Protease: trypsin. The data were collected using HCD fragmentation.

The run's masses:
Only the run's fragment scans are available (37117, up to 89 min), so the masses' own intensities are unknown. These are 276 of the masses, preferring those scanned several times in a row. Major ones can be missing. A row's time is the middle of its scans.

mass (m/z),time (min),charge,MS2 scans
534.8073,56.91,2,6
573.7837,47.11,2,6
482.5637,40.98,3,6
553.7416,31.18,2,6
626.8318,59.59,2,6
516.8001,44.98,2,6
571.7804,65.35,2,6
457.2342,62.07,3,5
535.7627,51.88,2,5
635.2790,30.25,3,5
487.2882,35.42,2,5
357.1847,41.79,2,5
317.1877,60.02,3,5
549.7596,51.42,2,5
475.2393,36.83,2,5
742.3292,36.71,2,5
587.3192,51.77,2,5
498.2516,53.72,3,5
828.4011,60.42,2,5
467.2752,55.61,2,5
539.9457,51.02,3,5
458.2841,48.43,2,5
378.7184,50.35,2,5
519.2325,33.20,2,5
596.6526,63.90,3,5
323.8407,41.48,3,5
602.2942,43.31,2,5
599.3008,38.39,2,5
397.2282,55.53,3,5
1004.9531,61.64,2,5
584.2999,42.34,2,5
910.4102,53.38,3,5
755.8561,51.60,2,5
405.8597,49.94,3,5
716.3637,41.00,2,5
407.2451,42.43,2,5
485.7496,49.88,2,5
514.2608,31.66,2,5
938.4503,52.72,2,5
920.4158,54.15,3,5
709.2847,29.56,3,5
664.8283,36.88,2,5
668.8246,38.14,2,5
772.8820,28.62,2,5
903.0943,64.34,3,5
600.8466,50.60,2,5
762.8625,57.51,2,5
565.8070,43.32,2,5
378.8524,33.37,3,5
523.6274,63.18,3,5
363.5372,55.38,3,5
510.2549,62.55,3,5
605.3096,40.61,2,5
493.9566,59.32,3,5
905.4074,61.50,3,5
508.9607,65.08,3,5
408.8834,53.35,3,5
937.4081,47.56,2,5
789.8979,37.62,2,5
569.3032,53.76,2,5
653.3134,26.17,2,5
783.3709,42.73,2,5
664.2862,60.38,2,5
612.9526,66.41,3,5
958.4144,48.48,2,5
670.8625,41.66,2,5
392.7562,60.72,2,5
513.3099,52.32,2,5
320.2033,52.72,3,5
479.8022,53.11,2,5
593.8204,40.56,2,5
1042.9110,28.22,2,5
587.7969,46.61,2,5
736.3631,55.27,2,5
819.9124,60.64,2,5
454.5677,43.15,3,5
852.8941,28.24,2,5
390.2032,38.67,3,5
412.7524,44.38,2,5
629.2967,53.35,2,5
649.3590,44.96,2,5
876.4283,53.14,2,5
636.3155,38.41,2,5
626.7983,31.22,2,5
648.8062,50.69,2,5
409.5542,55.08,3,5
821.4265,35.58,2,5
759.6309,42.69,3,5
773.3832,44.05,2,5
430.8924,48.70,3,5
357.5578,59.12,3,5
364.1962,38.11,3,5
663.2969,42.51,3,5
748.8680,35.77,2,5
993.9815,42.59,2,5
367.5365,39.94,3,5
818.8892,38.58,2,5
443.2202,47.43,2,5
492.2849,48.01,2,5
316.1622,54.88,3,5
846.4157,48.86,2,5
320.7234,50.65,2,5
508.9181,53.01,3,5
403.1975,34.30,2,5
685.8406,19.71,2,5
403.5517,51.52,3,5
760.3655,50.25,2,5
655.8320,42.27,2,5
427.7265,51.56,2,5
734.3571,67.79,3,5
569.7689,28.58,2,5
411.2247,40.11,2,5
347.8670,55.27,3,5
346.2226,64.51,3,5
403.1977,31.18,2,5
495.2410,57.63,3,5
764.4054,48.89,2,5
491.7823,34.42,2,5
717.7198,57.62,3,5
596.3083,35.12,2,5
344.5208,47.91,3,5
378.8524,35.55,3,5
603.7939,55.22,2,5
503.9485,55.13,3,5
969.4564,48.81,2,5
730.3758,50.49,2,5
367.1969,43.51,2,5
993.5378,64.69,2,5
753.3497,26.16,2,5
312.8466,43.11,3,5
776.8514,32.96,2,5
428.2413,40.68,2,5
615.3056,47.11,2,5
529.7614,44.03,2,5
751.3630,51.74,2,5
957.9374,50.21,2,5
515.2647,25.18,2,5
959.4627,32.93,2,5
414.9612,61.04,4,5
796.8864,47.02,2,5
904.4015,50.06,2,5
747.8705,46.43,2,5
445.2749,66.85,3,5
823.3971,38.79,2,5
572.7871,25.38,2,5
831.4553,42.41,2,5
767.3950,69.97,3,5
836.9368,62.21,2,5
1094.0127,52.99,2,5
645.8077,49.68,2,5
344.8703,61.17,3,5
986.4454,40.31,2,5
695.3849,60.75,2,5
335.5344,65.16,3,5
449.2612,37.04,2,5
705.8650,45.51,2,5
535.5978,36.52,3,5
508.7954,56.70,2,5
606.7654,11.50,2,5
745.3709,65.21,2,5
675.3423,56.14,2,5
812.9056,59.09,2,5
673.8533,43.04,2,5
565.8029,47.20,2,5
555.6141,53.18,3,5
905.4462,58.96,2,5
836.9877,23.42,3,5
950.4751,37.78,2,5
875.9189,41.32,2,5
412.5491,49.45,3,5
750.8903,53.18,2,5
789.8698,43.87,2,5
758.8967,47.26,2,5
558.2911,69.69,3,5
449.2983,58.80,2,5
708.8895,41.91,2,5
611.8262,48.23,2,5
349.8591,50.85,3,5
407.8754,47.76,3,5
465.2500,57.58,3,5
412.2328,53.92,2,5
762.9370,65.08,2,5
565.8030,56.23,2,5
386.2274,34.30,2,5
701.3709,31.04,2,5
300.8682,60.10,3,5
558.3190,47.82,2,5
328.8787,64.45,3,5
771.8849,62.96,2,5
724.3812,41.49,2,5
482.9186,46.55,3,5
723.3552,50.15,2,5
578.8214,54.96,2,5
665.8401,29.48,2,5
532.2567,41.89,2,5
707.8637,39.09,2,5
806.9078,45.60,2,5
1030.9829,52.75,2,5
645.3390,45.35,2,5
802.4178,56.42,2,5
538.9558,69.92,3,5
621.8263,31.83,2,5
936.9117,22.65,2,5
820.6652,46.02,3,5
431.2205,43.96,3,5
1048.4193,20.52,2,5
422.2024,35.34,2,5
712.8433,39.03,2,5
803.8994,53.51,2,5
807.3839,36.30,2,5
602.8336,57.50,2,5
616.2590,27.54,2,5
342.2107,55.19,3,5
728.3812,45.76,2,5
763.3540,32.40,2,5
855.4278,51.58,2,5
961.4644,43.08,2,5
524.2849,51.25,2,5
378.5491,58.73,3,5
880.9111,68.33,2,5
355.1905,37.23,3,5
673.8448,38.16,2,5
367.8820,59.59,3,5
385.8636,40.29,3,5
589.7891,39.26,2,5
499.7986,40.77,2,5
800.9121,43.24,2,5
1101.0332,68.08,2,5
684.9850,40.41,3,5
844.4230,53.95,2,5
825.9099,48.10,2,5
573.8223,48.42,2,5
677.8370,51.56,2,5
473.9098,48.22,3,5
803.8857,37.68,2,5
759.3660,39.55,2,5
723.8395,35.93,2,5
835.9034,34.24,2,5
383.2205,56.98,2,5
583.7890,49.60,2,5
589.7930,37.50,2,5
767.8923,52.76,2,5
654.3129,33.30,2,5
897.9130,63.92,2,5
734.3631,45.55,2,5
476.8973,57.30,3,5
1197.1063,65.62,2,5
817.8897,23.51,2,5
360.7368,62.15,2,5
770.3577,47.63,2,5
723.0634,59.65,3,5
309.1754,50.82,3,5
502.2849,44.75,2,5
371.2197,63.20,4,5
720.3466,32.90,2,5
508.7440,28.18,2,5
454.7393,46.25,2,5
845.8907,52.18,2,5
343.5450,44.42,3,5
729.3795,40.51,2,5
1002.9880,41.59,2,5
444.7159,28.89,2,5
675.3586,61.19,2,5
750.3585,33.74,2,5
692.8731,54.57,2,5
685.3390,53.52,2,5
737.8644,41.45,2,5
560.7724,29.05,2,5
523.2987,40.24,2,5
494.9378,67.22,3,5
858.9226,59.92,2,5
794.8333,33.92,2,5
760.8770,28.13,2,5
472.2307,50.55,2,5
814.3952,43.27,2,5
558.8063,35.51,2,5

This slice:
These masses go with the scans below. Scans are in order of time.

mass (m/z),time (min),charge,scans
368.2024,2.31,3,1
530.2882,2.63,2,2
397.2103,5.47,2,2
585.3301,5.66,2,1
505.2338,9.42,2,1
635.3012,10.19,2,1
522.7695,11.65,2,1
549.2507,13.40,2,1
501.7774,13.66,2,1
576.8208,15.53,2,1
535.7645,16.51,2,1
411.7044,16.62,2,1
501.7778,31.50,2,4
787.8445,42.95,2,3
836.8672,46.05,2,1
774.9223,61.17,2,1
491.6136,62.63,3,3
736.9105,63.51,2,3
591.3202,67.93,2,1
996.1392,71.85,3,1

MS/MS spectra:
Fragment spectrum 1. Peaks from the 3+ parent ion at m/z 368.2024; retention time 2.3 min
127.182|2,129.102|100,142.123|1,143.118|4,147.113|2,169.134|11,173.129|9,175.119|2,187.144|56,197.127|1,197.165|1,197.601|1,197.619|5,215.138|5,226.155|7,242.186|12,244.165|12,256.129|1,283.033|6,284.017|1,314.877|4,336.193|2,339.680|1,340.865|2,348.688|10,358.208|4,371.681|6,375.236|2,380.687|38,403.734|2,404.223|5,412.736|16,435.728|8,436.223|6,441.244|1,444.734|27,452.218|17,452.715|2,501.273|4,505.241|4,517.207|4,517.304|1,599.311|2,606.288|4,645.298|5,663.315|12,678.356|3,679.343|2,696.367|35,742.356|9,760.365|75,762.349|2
Best match: TLKPGTM(ox)NPK
Certainty: 99%
Fragment assignments:
147.113 → y1
244.165 → y2
358.208 → y3
505.241 → y4
606.288 → y5
663.315 → y6
760.365 → y7
380.687 → y7²⁺
444.734 → y8²⁺
501.273 → y9²⁺
215.138 → b2
129.102 → y1-H2O
226.155 → y2-H2O
441.244 → y4-CH4SO
599.311 → y6-CH4SO
645.298 → y6-H2O
696.367 → y7-CH4SO
742.356 → y7-H2O
348.688 → y7-CH4SO²⁺
371.681 → y7-H2O²⁺
412.736 → y8-CH4SO²⁺
435.728 → y8-H2O²⁺
436.223 → y8-NH3²⁺
197.127 → b2-H2O
187.144 → a2
242.186 → int LK
256.129 → int PGT
517.207 → int PGTM(ox)N

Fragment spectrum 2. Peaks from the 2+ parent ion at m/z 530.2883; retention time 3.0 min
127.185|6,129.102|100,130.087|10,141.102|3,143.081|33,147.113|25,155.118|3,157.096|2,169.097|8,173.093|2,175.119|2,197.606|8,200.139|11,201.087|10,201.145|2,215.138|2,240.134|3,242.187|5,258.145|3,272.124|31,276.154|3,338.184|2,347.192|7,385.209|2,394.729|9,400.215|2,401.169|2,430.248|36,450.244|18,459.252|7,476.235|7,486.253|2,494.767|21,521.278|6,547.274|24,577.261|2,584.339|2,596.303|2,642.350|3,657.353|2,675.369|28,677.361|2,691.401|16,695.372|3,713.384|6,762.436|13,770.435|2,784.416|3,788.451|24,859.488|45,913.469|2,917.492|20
Best match: AAELKAEAEK
Certainty: 99%
Fragment assignments:
147.113 → y1
276.154 → y2
347.192 → y3
476.235 → y4
547.274 → y5
675.369 → y6
338.184 → y6²⁺
788.451 → y7
394.729 → y7²⁺
917.492 → y8
459.252 → y8²⁺
494.767 → y9²⁺
143.081 → b2
272.124 → b3
385.209 → b4
584.339 → b6
713.384 → b7
784.416 → b8
913.469 → b9
129.102 → y1-H2O
130.087 → y1-NH3
258.145 → y2-H2O
657.353 → y6-H2O
770.435 → y7-H2O
450.244 → y8-H2O²⁺
486.253 → y9-NH3²⁺
695.372 → b7-H2O
521.278 → parent-H2O²⁺
173.093 → int AE-CO
200.139 → int KA
201.087 → int AE
242.187 → int LK
401.169 → int AEAE
201.145 → int KA M+1

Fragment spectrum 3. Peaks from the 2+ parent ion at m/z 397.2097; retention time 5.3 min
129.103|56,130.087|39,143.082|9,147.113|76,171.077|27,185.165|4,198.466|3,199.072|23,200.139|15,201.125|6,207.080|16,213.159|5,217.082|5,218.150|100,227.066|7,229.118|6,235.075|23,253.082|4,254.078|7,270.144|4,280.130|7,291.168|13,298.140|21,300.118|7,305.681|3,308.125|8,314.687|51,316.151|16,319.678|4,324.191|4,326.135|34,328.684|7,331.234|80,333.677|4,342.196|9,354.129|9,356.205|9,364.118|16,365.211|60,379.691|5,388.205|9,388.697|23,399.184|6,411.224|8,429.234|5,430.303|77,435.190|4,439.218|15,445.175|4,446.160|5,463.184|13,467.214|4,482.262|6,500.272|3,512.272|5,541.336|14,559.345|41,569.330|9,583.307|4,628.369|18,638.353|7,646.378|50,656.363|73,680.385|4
Best match: M(ox)SEVIAK
Certainty: 99%
Fragment assignments:
147.113 → y1
218.150 → y2
331.234 → y3
430.303 → y4
559.345 → y5
646.378 → y6
235.075 → b2
364.118 → b3
463.184 → b4
129.103 → y1-H2O
130.087 → y1-NH3
200.139 → y2-H2O
201.125 → y2-NH3
541.336 → y5-H2O
628.369 → y6-H2O
314.687 → y6-H2O²⁺
171.077 → b2-CH4SO
300.118 → b3-CH4SO
445.175 → b4-H2O
512.272 → b5-CH4SO
583.307 → b6-CH4SO
207.080 → a2
435.190 → a4
365.211 → parent-CH4SO²⁺
388.205 → parent-H2O²⁺
388.697 → parent-NH3²⁺
185.165 → int VI-CO
199.072 → int SE-H2O
213.159 → int VI
217.082 → int SE
229.118 → int EV
298.140 → int SEV-H2O
316.151 → int SEV
429.234 → int SEVI

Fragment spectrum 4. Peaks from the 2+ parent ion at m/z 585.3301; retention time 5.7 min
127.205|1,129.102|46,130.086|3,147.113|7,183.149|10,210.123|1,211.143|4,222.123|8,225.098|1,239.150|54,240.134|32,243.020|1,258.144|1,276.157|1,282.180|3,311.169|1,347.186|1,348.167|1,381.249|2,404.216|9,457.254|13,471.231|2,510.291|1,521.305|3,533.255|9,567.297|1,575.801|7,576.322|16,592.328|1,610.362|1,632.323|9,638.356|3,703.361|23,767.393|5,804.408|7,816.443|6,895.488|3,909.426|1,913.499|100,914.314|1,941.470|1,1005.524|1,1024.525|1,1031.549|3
Best match: QKPIAVEGAEK
Certainty: 99%
Fragment assignments:
147.113 → y1
276.157 → y2
404.216 → y4
533.255 → y5
632.323 → y6
703.361 → y7
816.443 → y8
913.499 → y9
457.254 → y9²⁺
521.305 → y10²⁺
129.102 → y1-H2O
130.086 → y1-NH3
258.144 → y2-H2O
895.488 → y9-H2O
239.150 → b2-H2O
240.134 → b2-NH3
1005.524 → b10-H2O
576.322 → parent-H2O²⁺
183.149 → int PI-CO
211.143 → int PI
282.180 → int PIA
381.249 → int PIAV
510.291 → int PIAVE

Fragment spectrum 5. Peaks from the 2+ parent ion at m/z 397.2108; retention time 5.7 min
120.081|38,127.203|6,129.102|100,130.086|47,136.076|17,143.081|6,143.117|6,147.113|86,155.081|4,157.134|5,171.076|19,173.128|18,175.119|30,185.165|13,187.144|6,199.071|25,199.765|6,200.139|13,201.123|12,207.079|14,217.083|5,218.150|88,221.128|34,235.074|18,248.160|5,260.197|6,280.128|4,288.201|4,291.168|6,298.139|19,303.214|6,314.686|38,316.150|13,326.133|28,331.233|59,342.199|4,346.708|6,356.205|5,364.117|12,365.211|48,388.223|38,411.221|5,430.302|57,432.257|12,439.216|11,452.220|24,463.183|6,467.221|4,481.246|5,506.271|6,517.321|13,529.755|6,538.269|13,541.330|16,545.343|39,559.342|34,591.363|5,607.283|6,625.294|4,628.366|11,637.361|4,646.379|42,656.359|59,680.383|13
Same precursor as scan 3 and at about the same time. Recurring here: scan 3's b3, b4, y1, y2, y3, y4, y5 and y6.
Best match: M(ox)SEVIAK
Certainty: 99%
Fragment assignments:
147.113 → y1
218.150 → y2
331.233 → y3
430.302 → y4
559.342 → y5
646.379 → y6
235.074 → b2
364.117 → b3
463.183 → b4
129.102 → y1-H2O
130.086 → y1-NH3
200.139 → y2-H2O
201.123 → y2-NH3
541.330 → y5-H2O
628.366 → y6-H2O
314.686 → y6-H2O²⁺
171.076 → b2-CH4SO
207.079 → a2
365.211 → parent-CH4SO²⁺
199.071 → int SE-H2O
217.083 → int SE
298.139 → int SEV-H2O
316.150 → int SEV
342.199 → int EVI

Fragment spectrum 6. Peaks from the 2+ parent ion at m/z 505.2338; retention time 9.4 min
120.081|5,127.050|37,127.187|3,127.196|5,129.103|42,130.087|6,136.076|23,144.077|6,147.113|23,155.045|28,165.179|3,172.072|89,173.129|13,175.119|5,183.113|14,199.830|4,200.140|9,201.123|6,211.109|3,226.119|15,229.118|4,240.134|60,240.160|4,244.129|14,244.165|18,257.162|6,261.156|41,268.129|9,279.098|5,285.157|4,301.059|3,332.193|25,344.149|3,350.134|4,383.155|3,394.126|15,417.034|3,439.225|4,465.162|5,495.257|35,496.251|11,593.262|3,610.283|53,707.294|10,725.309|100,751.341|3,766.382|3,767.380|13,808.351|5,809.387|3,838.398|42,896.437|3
Best match: GNIDDYANK
Certainty: 99%
Fragment assignments:
147.113 → y1
261.156 → y2
332.193 → y3
495.257 → y4
610.283 → y5
725.309 → y6
838.398 → y7
172.072 → b2
285.157 → b3
129.103 → y1-H2O
130.087 → y1-NH3
244.129 → y2-NH3
593.262 → y5-NH3
707.294 → y6-H2O
155.045 → b2-NH3
268.129 → b3-NH3
383.155 → b4-NH3
144.077 → a2
257.162 → a3
201.123 → int ID-CO
229.118 → int ID
279.098 → int DY
350.134 → int DYA
394.126 → int DDY
465.162 → int DDYA
136.076 → immonium Y

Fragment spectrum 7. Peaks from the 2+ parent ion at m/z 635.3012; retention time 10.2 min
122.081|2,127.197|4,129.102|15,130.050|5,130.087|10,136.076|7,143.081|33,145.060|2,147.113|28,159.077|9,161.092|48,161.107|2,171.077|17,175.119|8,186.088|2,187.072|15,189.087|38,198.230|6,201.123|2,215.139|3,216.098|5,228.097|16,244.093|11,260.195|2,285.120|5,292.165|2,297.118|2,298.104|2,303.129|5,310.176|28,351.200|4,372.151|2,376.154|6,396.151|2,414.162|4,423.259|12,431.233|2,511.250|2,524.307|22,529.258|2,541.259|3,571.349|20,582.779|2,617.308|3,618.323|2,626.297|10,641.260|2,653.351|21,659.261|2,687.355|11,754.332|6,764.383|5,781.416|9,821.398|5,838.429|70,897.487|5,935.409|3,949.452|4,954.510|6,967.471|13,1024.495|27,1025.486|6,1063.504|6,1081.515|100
Best match: STGGEGQETLYK
Certainty: 99%
Fragment assignments:
147.113 → y1
310.176 → y2
423.259 → y3
524.307 → y4
653.351 → y5
781.416 → y6
838.429 → y7
967.471 → y8
1024.495 → y9
1081.515 → y10
541.259 → y10²⁺
189.087 → b2
303.129 → b4
129.102 → y1-H2O
130.087 → y1-NH3
292.165 → y2-H2O
764.383 → y6-NH3
821.398 → y7-NH3
1063.504 → y10-H2O
582.779 → y11-H2O²⁺
171.077 → b2-H2O
228.097 → b3-H2O
285.120 → b4-H2O
414.162 → b5-H2O
161.092 → a2
626.297 → parent-H2O²⁺
159.077 → int TG
186.088 → int GQ
215.139 → int TL
216.098 → int TGG
244.093 → int GGE
136.076 → immonium Y
Looks chimeric with: GEQGPIGAQGAAGR, charge 2, m/z 634.82; its peaks: y1 175.119, b2 187.072, b4 372.151, y5 431.233, y8 687.355, y10 897.487, y11 954.510

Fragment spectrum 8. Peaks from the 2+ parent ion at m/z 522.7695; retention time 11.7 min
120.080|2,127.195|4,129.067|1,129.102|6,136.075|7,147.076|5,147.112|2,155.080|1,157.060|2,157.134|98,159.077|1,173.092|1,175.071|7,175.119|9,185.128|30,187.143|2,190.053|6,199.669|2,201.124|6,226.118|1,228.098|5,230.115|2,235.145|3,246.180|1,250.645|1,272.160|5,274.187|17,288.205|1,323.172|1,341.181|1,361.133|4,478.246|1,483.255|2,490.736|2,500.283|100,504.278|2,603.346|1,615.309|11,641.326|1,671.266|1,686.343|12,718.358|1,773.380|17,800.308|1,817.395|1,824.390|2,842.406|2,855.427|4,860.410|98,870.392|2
Best match: AISSADPEVR
Certainty: 99%
Fragment assignments:
175.119 → y1
274.187 → y2
500.283 → y4
615.309 → y5
686.343 → y6
773.380 → y7
860.410 → y8
185.128 → b2
272.160 → b3
483.255 → y4-NH3
842.406 → y8-H2O
478.246 → y9-H2O²⁺
341.181 → b4-H2O
157.134 → a2
147.076 → int SS-CO
157.060 → int SS-H2O
159.077 → int SA
175.071 → int SS
201.124 → int IS
361.133 → int SSAD

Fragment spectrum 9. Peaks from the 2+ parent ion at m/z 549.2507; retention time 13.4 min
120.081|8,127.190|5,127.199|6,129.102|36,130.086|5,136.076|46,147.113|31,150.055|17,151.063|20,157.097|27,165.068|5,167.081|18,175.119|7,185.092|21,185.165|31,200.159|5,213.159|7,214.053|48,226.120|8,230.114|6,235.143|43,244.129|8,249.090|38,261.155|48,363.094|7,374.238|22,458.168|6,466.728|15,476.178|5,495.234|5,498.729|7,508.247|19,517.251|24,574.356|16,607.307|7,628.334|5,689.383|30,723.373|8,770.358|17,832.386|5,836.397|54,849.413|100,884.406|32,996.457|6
Best match: TM(ox)C(cam)DSLLNK
Certainty: 99%
Fragment assignments:
147.113 → y1
261.155 → y2
374.238 → y3
574.356 → y5
689.383 → y6
849.413 → y7
996.457 → y8
498.729 → y8²⁺
249.090 → b2
129.102 → y1-H2O
130.086 → y1-NH3
244.129 → y2-NH3
832.386 → y7-NH3
466.728 → y8-CH4SO²⁺
185.092 → b2-CH4SO
517.251 → parent-CH4SO²⁺
363.094 → int C(cam)DS
476.178 → int C(cam)DSL

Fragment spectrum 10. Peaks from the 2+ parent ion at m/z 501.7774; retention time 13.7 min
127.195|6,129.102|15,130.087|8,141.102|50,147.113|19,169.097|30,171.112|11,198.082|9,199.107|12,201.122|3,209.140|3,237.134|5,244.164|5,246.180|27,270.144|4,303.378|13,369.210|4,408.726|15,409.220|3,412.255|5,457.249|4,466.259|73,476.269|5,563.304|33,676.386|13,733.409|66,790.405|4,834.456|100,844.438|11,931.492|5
Best match: APTGLSTEVK
Certainty: 99%
Fragment assignments:
147.113 → y1
246.180 → y2
476.269 → y4
563.304 → y5
676.386 → y6
733.409 → y7
834.456 → y8
466.259 → y9²⁺
169.097 → b2
270.144 → b3
129.102 → y1-H2O
130.087 → y1-NH3
408.726 → y8-H2O²⁺
409.220 → y8-NH3²⁺
457.249 → y9-H2O²⁺
141.102 → a2
171.112 → int GL
199.107 → int PT
201.122 → int LS
369.210 → int PTGL

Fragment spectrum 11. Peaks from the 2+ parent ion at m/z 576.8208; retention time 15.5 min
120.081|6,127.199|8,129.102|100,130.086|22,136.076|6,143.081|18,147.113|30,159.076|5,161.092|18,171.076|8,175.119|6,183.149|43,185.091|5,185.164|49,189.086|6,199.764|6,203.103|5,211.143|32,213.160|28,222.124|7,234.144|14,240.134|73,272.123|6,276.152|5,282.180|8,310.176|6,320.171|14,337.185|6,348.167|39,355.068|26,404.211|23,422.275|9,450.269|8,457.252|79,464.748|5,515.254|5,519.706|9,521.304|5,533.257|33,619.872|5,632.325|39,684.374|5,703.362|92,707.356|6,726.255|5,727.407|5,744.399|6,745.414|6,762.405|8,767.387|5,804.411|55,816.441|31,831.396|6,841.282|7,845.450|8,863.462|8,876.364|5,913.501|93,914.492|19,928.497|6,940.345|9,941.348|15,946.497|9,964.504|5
Relative to scan 4, the neutral mass is about 17.02 Da lighter. The peaks in common include scan 4's y2, y4, y5, y6, y7, y8, y9 and y9²⁺.
Best match: (pyro)-QKPIAVEGAEK
Certainty: 90%
Fragment assignments:
147.113 → y1
276.152 → y2
404.211 → y4
533.257 → y5
632.325 → y6
703.362 → y7
816.441 → y8
913.501 → y9
457.252 → y9²⁺
240.134 → b2
337.185 → b3
450.269 → b4
521.304 → b5
129.102 → y1-H2O
130.086 → y1-NH3
515.254 → y5-H2O
222.124 → b2-H2O
422.275 → a4
183.149 → int PI-CO
211.143 → int PI
282.180 → int PIA

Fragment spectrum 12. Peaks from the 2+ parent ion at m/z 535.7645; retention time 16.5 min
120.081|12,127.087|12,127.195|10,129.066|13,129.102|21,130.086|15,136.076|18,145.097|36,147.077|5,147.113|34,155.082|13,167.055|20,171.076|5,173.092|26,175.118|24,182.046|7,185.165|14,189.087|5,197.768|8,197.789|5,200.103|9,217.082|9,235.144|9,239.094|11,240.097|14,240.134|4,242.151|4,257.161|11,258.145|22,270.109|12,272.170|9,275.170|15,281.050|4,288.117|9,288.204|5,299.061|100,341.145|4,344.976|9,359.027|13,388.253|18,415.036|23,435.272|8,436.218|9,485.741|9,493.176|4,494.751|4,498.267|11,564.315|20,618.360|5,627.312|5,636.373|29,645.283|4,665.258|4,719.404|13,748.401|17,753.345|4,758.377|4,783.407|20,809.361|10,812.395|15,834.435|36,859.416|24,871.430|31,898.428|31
Best match: ATDM(ox)TFLQK
Certainty: 99%
Fragment assignments:
147.113 → y1
275.170 → y2
388.253 → y3
636.373 → y5
783.407 → y6
898.428 → y7
173.092 → b2
288.117 → b3
129.102 → y1-H2O
130.086 → y1-NH3
257.161 → y2-H2O
258.145 → y2-NH3
618.360 → y5-H2O
719.404 → y6-CH4SO
834.435 → y7-CH4SO
155.082 → b2-H2O
270.109 → b3-H2O
665.258 → b6-H2O
145.097 → a2
120.081 → immonium F

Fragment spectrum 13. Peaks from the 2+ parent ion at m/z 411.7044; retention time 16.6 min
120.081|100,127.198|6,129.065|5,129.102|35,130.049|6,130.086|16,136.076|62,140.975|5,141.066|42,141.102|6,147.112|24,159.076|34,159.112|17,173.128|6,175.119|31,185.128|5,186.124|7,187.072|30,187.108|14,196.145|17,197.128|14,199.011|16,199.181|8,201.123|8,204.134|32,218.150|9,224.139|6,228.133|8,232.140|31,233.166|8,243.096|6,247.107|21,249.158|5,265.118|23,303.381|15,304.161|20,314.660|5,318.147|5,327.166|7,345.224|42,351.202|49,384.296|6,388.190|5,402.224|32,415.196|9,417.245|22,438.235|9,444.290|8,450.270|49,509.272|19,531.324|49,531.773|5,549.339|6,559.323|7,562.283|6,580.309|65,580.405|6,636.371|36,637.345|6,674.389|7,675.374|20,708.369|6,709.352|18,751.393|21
Best match: (ac)-AEAAGYAK
Certainty: 95%
Fragment assignments:
147.112 → y1
218.150 → y2
438.235 → y4
509.272 → y5
580.309 → y6
709.352 → y7
243.096 → b2
129.102 → y1-H2O
130.086 → y1-NH3
201.123 → y2-NH3
136.076 → immonium Y

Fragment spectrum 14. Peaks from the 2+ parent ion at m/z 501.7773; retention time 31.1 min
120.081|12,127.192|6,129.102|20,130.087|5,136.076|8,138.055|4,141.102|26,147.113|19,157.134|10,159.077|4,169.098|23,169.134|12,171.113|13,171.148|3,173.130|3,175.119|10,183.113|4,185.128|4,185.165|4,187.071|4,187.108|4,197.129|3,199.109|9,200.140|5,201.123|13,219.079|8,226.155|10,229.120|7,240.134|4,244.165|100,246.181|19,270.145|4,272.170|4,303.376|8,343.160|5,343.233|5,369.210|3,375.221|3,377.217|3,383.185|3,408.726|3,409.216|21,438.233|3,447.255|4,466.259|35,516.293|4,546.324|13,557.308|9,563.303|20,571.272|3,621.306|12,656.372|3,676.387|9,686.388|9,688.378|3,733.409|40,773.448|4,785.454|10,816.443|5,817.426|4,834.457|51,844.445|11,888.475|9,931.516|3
The same precursor as scan 10, but 17 min later. Recurring here: that scan's b3, y1, y2, y5, y6, y7, y8 and y9²⁺.
Best match: APTGLSTEVK
Certainty: 99%
Fragment assignments:
147.113 → y1
246.181 → y2
375.221 → y3
563.303 → y5
676.387 → y6
733.409 → y7
834.457 → y8
931.516 → y9
466.259 → y9²⁺
169.098 → b2
270.145 → b3
129.102 → y1-H2O
130.087 → y1-NH3
816.443 → y8-H2O
817.426 → y8-NH3
408.726 → y8-H2O²⁺
409.216 → y8-NH3²⁺
141.102 → a2
159.077 → int TG
171.113 → int GL
173.130 → int LS-CO
183.113 → int LS-H2O
199.109 → int PT
201.123 → int LS
229.120 → int EV
369.210 → int PTGL

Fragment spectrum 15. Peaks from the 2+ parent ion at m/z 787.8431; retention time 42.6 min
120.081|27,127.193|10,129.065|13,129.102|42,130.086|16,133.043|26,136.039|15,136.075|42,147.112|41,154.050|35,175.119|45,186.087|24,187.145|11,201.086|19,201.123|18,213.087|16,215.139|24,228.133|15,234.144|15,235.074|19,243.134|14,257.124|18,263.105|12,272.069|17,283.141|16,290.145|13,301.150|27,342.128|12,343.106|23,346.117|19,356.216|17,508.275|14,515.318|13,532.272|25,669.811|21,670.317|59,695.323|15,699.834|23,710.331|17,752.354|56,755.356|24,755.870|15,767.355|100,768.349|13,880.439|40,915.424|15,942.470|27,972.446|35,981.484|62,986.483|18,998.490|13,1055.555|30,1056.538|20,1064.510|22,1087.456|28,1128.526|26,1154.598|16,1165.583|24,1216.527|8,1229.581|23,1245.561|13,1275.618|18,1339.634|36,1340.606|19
Best match: ANC(cam)TM(ox)TLGSDDFVK
Certainty: 99%
Fragment assignments:
147.112 → y1
508.275 → y4
710.331 → y6
767.355 → y7
880.439 → y8
981.484 → y9
1128.526 → y10
186.087 → b2
346.117 → b3
129.102 → y1-H2O
130.086 → y1-NH3
120.081 → immonium F
133.043 → immonium C(cam)

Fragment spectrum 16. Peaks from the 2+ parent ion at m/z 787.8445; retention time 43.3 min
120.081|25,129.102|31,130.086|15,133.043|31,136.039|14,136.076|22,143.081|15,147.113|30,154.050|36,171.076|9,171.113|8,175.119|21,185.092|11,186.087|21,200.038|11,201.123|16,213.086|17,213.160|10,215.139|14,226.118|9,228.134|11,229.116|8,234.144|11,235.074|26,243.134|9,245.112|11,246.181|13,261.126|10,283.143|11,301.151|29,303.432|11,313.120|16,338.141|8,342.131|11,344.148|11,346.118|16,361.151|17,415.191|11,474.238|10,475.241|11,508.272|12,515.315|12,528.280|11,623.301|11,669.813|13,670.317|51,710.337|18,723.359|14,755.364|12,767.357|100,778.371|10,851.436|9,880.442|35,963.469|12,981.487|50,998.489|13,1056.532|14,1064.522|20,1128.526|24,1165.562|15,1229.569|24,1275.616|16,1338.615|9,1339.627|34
Same precursor as scan 15. Recurring here: scan 15's b3, y1, y4, y6, y7, y8, y9 and y10.
Best match: ANC(cam)TM(ox)TLGSDDFVK
Certainty: 99%
Fragment assignments:
147.113 → y1
246.181 → y2
508.272 → y4
623.301 → y5
710.337 → y6
767.357 → y7
880.442 → y8
981.487 → y9
1128.526 → y10
1229.569 → y11
186.087 → b2
346.118 → b3
129.102 → y1-H2O
130.086 → y1-NH3
963.469 → y9-H2O
1064.522 → y10-CH4SO
120.081 → immonium F
133.043 → immonium C(cam)

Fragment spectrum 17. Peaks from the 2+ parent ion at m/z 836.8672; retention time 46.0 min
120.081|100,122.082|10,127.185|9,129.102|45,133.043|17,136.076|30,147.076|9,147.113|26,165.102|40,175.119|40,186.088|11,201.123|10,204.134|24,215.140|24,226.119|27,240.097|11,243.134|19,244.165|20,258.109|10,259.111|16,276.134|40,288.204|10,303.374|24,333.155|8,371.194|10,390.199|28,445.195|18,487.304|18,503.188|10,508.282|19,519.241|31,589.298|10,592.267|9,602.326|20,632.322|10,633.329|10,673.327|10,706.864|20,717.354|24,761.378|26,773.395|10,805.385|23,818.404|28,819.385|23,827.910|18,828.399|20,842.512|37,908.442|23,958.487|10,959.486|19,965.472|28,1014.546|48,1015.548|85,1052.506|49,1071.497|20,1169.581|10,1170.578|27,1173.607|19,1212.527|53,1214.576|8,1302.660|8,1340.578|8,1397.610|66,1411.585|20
Best match: none found

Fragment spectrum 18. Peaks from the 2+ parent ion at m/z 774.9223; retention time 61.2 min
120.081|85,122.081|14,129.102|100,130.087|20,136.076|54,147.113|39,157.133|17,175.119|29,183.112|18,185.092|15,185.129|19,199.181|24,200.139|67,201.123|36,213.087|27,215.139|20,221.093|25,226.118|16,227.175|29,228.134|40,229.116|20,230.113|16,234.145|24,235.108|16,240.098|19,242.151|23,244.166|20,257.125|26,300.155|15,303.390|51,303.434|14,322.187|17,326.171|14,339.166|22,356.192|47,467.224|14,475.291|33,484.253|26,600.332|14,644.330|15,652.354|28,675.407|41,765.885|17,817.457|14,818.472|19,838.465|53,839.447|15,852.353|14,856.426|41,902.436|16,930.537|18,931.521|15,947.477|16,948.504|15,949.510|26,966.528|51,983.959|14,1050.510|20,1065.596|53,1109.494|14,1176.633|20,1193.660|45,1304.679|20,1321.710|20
Best match: NLQQVQYSIGALSK
Certainty: 99%
Fragment assignments:
147.113 → y1
234.145 → y2
475.291 → y5
675.407 → y7
838.465 → y8
966.528 → y9
1065.596 → y10
1193.660 → y11
1321.710 → y12
228.134 → b2
356.192 → b3
484.253 → b4
129.102 → y1-H2O
130.087 → y1-NH3
948.504 → y9-H2O
949.510 → y9-NH3
1176.633 → y11-NH3
1304.679 → y12-NH3
652.354 → y12-H2O²⁺
339.166 → b3-NH3
467.224 → b4-NH3
856.426 → b7-H2O
200.139 → a2
157.133 → int AL-CO
183.112 → int SI-H2O
185.129 → int AL
201.123 → int SI
242.151 → int LQ
257.125 → int QQ
136.076 → immonium Y

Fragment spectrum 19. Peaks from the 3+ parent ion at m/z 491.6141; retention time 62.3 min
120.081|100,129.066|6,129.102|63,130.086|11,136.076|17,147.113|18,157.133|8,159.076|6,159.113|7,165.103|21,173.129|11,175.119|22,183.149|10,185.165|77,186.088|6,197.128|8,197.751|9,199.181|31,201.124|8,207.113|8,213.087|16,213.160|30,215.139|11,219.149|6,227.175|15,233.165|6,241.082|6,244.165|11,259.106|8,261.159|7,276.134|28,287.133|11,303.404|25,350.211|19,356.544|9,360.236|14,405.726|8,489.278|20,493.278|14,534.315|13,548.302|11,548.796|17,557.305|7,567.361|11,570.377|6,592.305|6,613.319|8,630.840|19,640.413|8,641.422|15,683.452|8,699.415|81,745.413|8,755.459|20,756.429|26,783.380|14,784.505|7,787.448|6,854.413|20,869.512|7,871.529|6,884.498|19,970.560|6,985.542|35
Best match: LVFQTGQPIEGKR
Certainty: 99%
Fragment assignments:
175.119 → y1
360.236 → y3
489.278 → y4
699.415 → y6
350.211 → y6²⁺
884.498 → y8
985.542 → y9
493.278 → y9²⁺
557.305 → y10²⁺
630.840 → y11²⁺
213.160 → b2
405.726 → y7-NH3²⁺
548.302 → y10-H2O²⁺
548.796 → y10-NH3²⁺
185.165 → a2
159.076 → int TG
186.088 → int GQ
276.134 → int FQ
287.133 → int QTG
120.081 → immonium F

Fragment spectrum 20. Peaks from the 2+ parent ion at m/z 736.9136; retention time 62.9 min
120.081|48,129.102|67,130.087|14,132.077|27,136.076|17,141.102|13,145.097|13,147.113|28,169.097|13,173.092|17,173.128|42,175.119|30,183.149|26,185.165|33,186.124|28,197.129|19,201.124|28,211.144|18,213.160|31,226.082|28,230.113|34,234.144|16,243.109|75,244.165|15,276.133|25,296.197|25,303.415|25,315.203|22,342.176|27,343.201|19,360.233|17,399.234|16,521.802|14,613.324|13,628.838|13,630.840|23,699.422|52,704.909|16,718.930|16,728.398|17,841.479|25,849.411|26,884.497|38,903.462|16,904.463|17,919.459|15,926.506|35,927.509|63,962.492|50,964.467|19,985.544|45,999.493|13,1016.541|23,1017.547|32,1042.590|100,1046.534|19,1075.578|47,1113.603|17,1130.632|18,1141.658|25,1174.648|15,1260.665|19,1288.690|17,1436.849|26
The same neutral mass as scan 19, at another charge. Recurring here: that scan's b2, y1, y6, y8, y9 and y11²⁺.
Best match: LVFQTGQPIEGKR
Certainty: 99%
Fragment assignments:
175.119 → y1
699.422 → y6
884.497 → y8
985.544 → y9
1260.665 → y11
630.840 → y11²⁺
213.160 → b2
360.233 → b3
1113.603 → b10
185.165 → a2
728.398 → parent-NH3²⁺
120.081 → immonium F

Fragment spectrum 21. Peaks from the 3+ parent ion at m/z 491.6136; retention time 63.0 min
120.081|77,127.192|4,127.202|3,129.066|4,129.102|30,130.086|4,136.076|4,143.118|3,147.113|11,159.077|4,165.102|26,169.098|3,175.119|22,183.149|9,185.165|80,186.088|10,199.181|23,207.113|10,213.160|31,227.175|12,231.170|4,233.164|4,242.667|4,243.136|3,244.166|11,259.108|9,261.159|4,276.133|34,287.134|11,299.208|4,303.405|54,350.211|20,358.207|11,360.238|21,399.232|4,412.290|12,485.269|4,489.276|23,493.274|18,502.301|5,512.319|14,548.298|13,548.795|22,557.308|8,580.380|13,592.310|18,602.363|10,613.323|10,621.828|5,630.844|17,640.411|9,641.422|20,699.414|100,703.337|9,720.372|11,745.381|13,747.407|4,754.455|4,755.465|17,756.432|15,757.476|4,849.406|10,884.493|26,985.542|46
Same precursor as scan 19. The peaks in common include that scan's y4, y6, y6²⁺, y8, y9, y9²⁺, y10²⁺ and y11²⁺.
Best match: LVFQTGQPIEGKR
Certainty: 99%
Fragment assignments:
175.119 → y1
360.238 → y3
489.276 → y4
602.363 → y5
699.414 → y6
350.211 → y6²⁺
884.493 → y8
985.542 → y9
493.274 → y9²⁺
557.308 → y10²⁺
630.844 → y11²⁺
213.160 → b2
548.298 → y10-H2O²⁺
548.795 → y10-NH3²⁺
621.828 → y11-H2O²⁺
185.165 → a2
159.077 → int TG
186.088 → int GQ
243.136 → int IE
276.133 → int FQ
287.134 → int QTG
120.081 → immonium F
Looks chimeric with: GKNVIIEQSFGGPK, charge 3, m/z 491.94; its peaks: y1 147.113, y2 244.166, y4 358.207, b4 399.232, b5 512.319, y6 592.310, y7 720.372, y8 849.406

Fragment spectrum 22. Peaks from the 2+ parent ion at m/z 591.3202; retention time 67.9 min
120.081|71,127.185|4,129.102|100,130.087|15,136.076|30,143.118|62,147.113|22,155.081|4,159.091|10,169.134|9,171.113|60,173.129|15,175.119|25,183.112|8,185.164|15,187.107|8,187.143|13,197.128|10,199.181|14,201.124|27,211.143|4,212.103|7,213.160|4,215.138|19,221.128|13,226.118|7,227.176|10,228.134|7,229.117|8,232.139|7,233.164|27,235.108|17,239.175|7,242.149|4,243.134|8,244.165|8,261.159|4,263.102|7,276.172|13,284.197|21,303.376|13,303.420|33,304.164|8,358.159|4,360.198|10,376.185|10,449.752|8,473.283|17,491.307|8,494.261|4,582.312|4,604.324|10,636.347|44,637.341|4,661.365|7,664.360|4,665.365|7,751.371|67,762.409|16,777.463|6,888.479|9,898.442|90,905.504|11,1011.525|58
Best match: AVLFDYLQGR
Certainty: 99%
Fragment assignments:
175.119 → y1
232.139 → y2
360.198 → y3
473.283 → y4
636.347 → y5
751.371 → y6
376.185 → y6²⁺
898.442 → y7
1011.525 → y8
171.113 → b2
284.197 → b3
143.118 → a2
582.312 → parent-H2O²⁺
185.164 → int VL-CO
213.160 → int VL
233.164 → int LF-CO
235.108 → int FD-CO
242.149 → int LQ
261.159 → int LF
263.102 → int FD
120.081 → immonium F
136.076 → immonium Y

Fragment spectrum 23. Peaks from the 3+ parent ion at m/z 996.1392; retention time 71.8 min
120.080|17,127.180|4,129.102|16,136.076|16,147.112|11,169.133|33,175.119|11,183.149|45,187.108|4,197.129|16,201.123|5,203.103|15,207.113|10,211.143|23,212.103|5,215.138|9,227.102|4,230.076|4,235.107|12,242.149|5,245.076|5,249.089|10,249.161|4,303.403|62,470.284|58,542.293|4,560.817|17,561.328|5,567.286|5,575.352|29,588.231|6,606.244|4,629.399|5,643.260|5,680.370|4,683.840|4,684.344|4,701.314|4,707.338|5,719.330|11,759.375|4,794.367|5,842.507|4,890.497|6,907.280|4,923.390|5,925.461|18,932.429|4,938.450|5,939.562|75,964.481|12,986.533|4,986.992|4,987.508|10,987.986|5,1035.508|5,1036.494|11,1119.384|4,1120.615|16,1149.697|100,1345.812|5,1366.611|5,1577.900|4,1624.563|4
Best match: TM(ox)LEDLGM(ox)DEDDDEPVPLPNVNAAILK
Certainty: 90%
Fragment assignments:
147.112 → y1
629.399 → y6
842.507 → y8
939.562 → y9
470.284 → y9²⁺
1149.697 → y11
575.352 → y11²⁺
1345.812 → y13
249.089 → b2
606.244 → b5
719.330 → b6
923.390 → b8
129.102 → y1-H2O
588.231 → b5-H2O
701.314 → b6-H2O
567.286 → int PNVNAA

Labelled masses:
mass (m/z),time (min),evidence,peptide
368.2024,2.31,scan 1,TLKPGTM(ox)NPK
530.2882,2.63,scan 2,AAELKAEAEK
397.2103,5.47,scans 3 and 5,M(ox)SEVIAK
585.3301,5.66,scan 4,QKPIAVEGAEK
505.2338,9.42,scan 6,GNIDDYANK
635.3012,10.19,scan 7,STGGEGQETLYK
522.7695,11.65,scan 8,AISSADPEVR
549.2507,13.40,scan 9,TM(ox)C(cam)DSLLNK
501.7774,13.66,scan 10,APTGLSTEVK
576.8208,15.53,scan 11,(pyro)-QKPIAVEGAEK
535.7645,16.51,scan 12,ATDM(ox)TFLQK
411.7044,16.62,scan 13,(ac)-AEAAGYAK
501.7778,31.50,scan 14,APTGLSTEVK
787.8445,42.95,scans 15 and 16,ANC(cam)TM(ox)TLGSDDFVK
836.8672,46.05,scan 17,unlabelled
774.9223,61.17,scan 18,NLQQVQYSIGALSK
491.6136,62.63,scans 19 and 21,LVFQTGQPIEGKR
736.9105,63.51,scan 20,LVFQTGQPIEGKR
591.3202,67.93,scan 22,AVLFDYLQGR
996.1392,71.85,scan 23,TM(ox)LEDLGM(ox)DEDDDEPVPLPNVNAAILK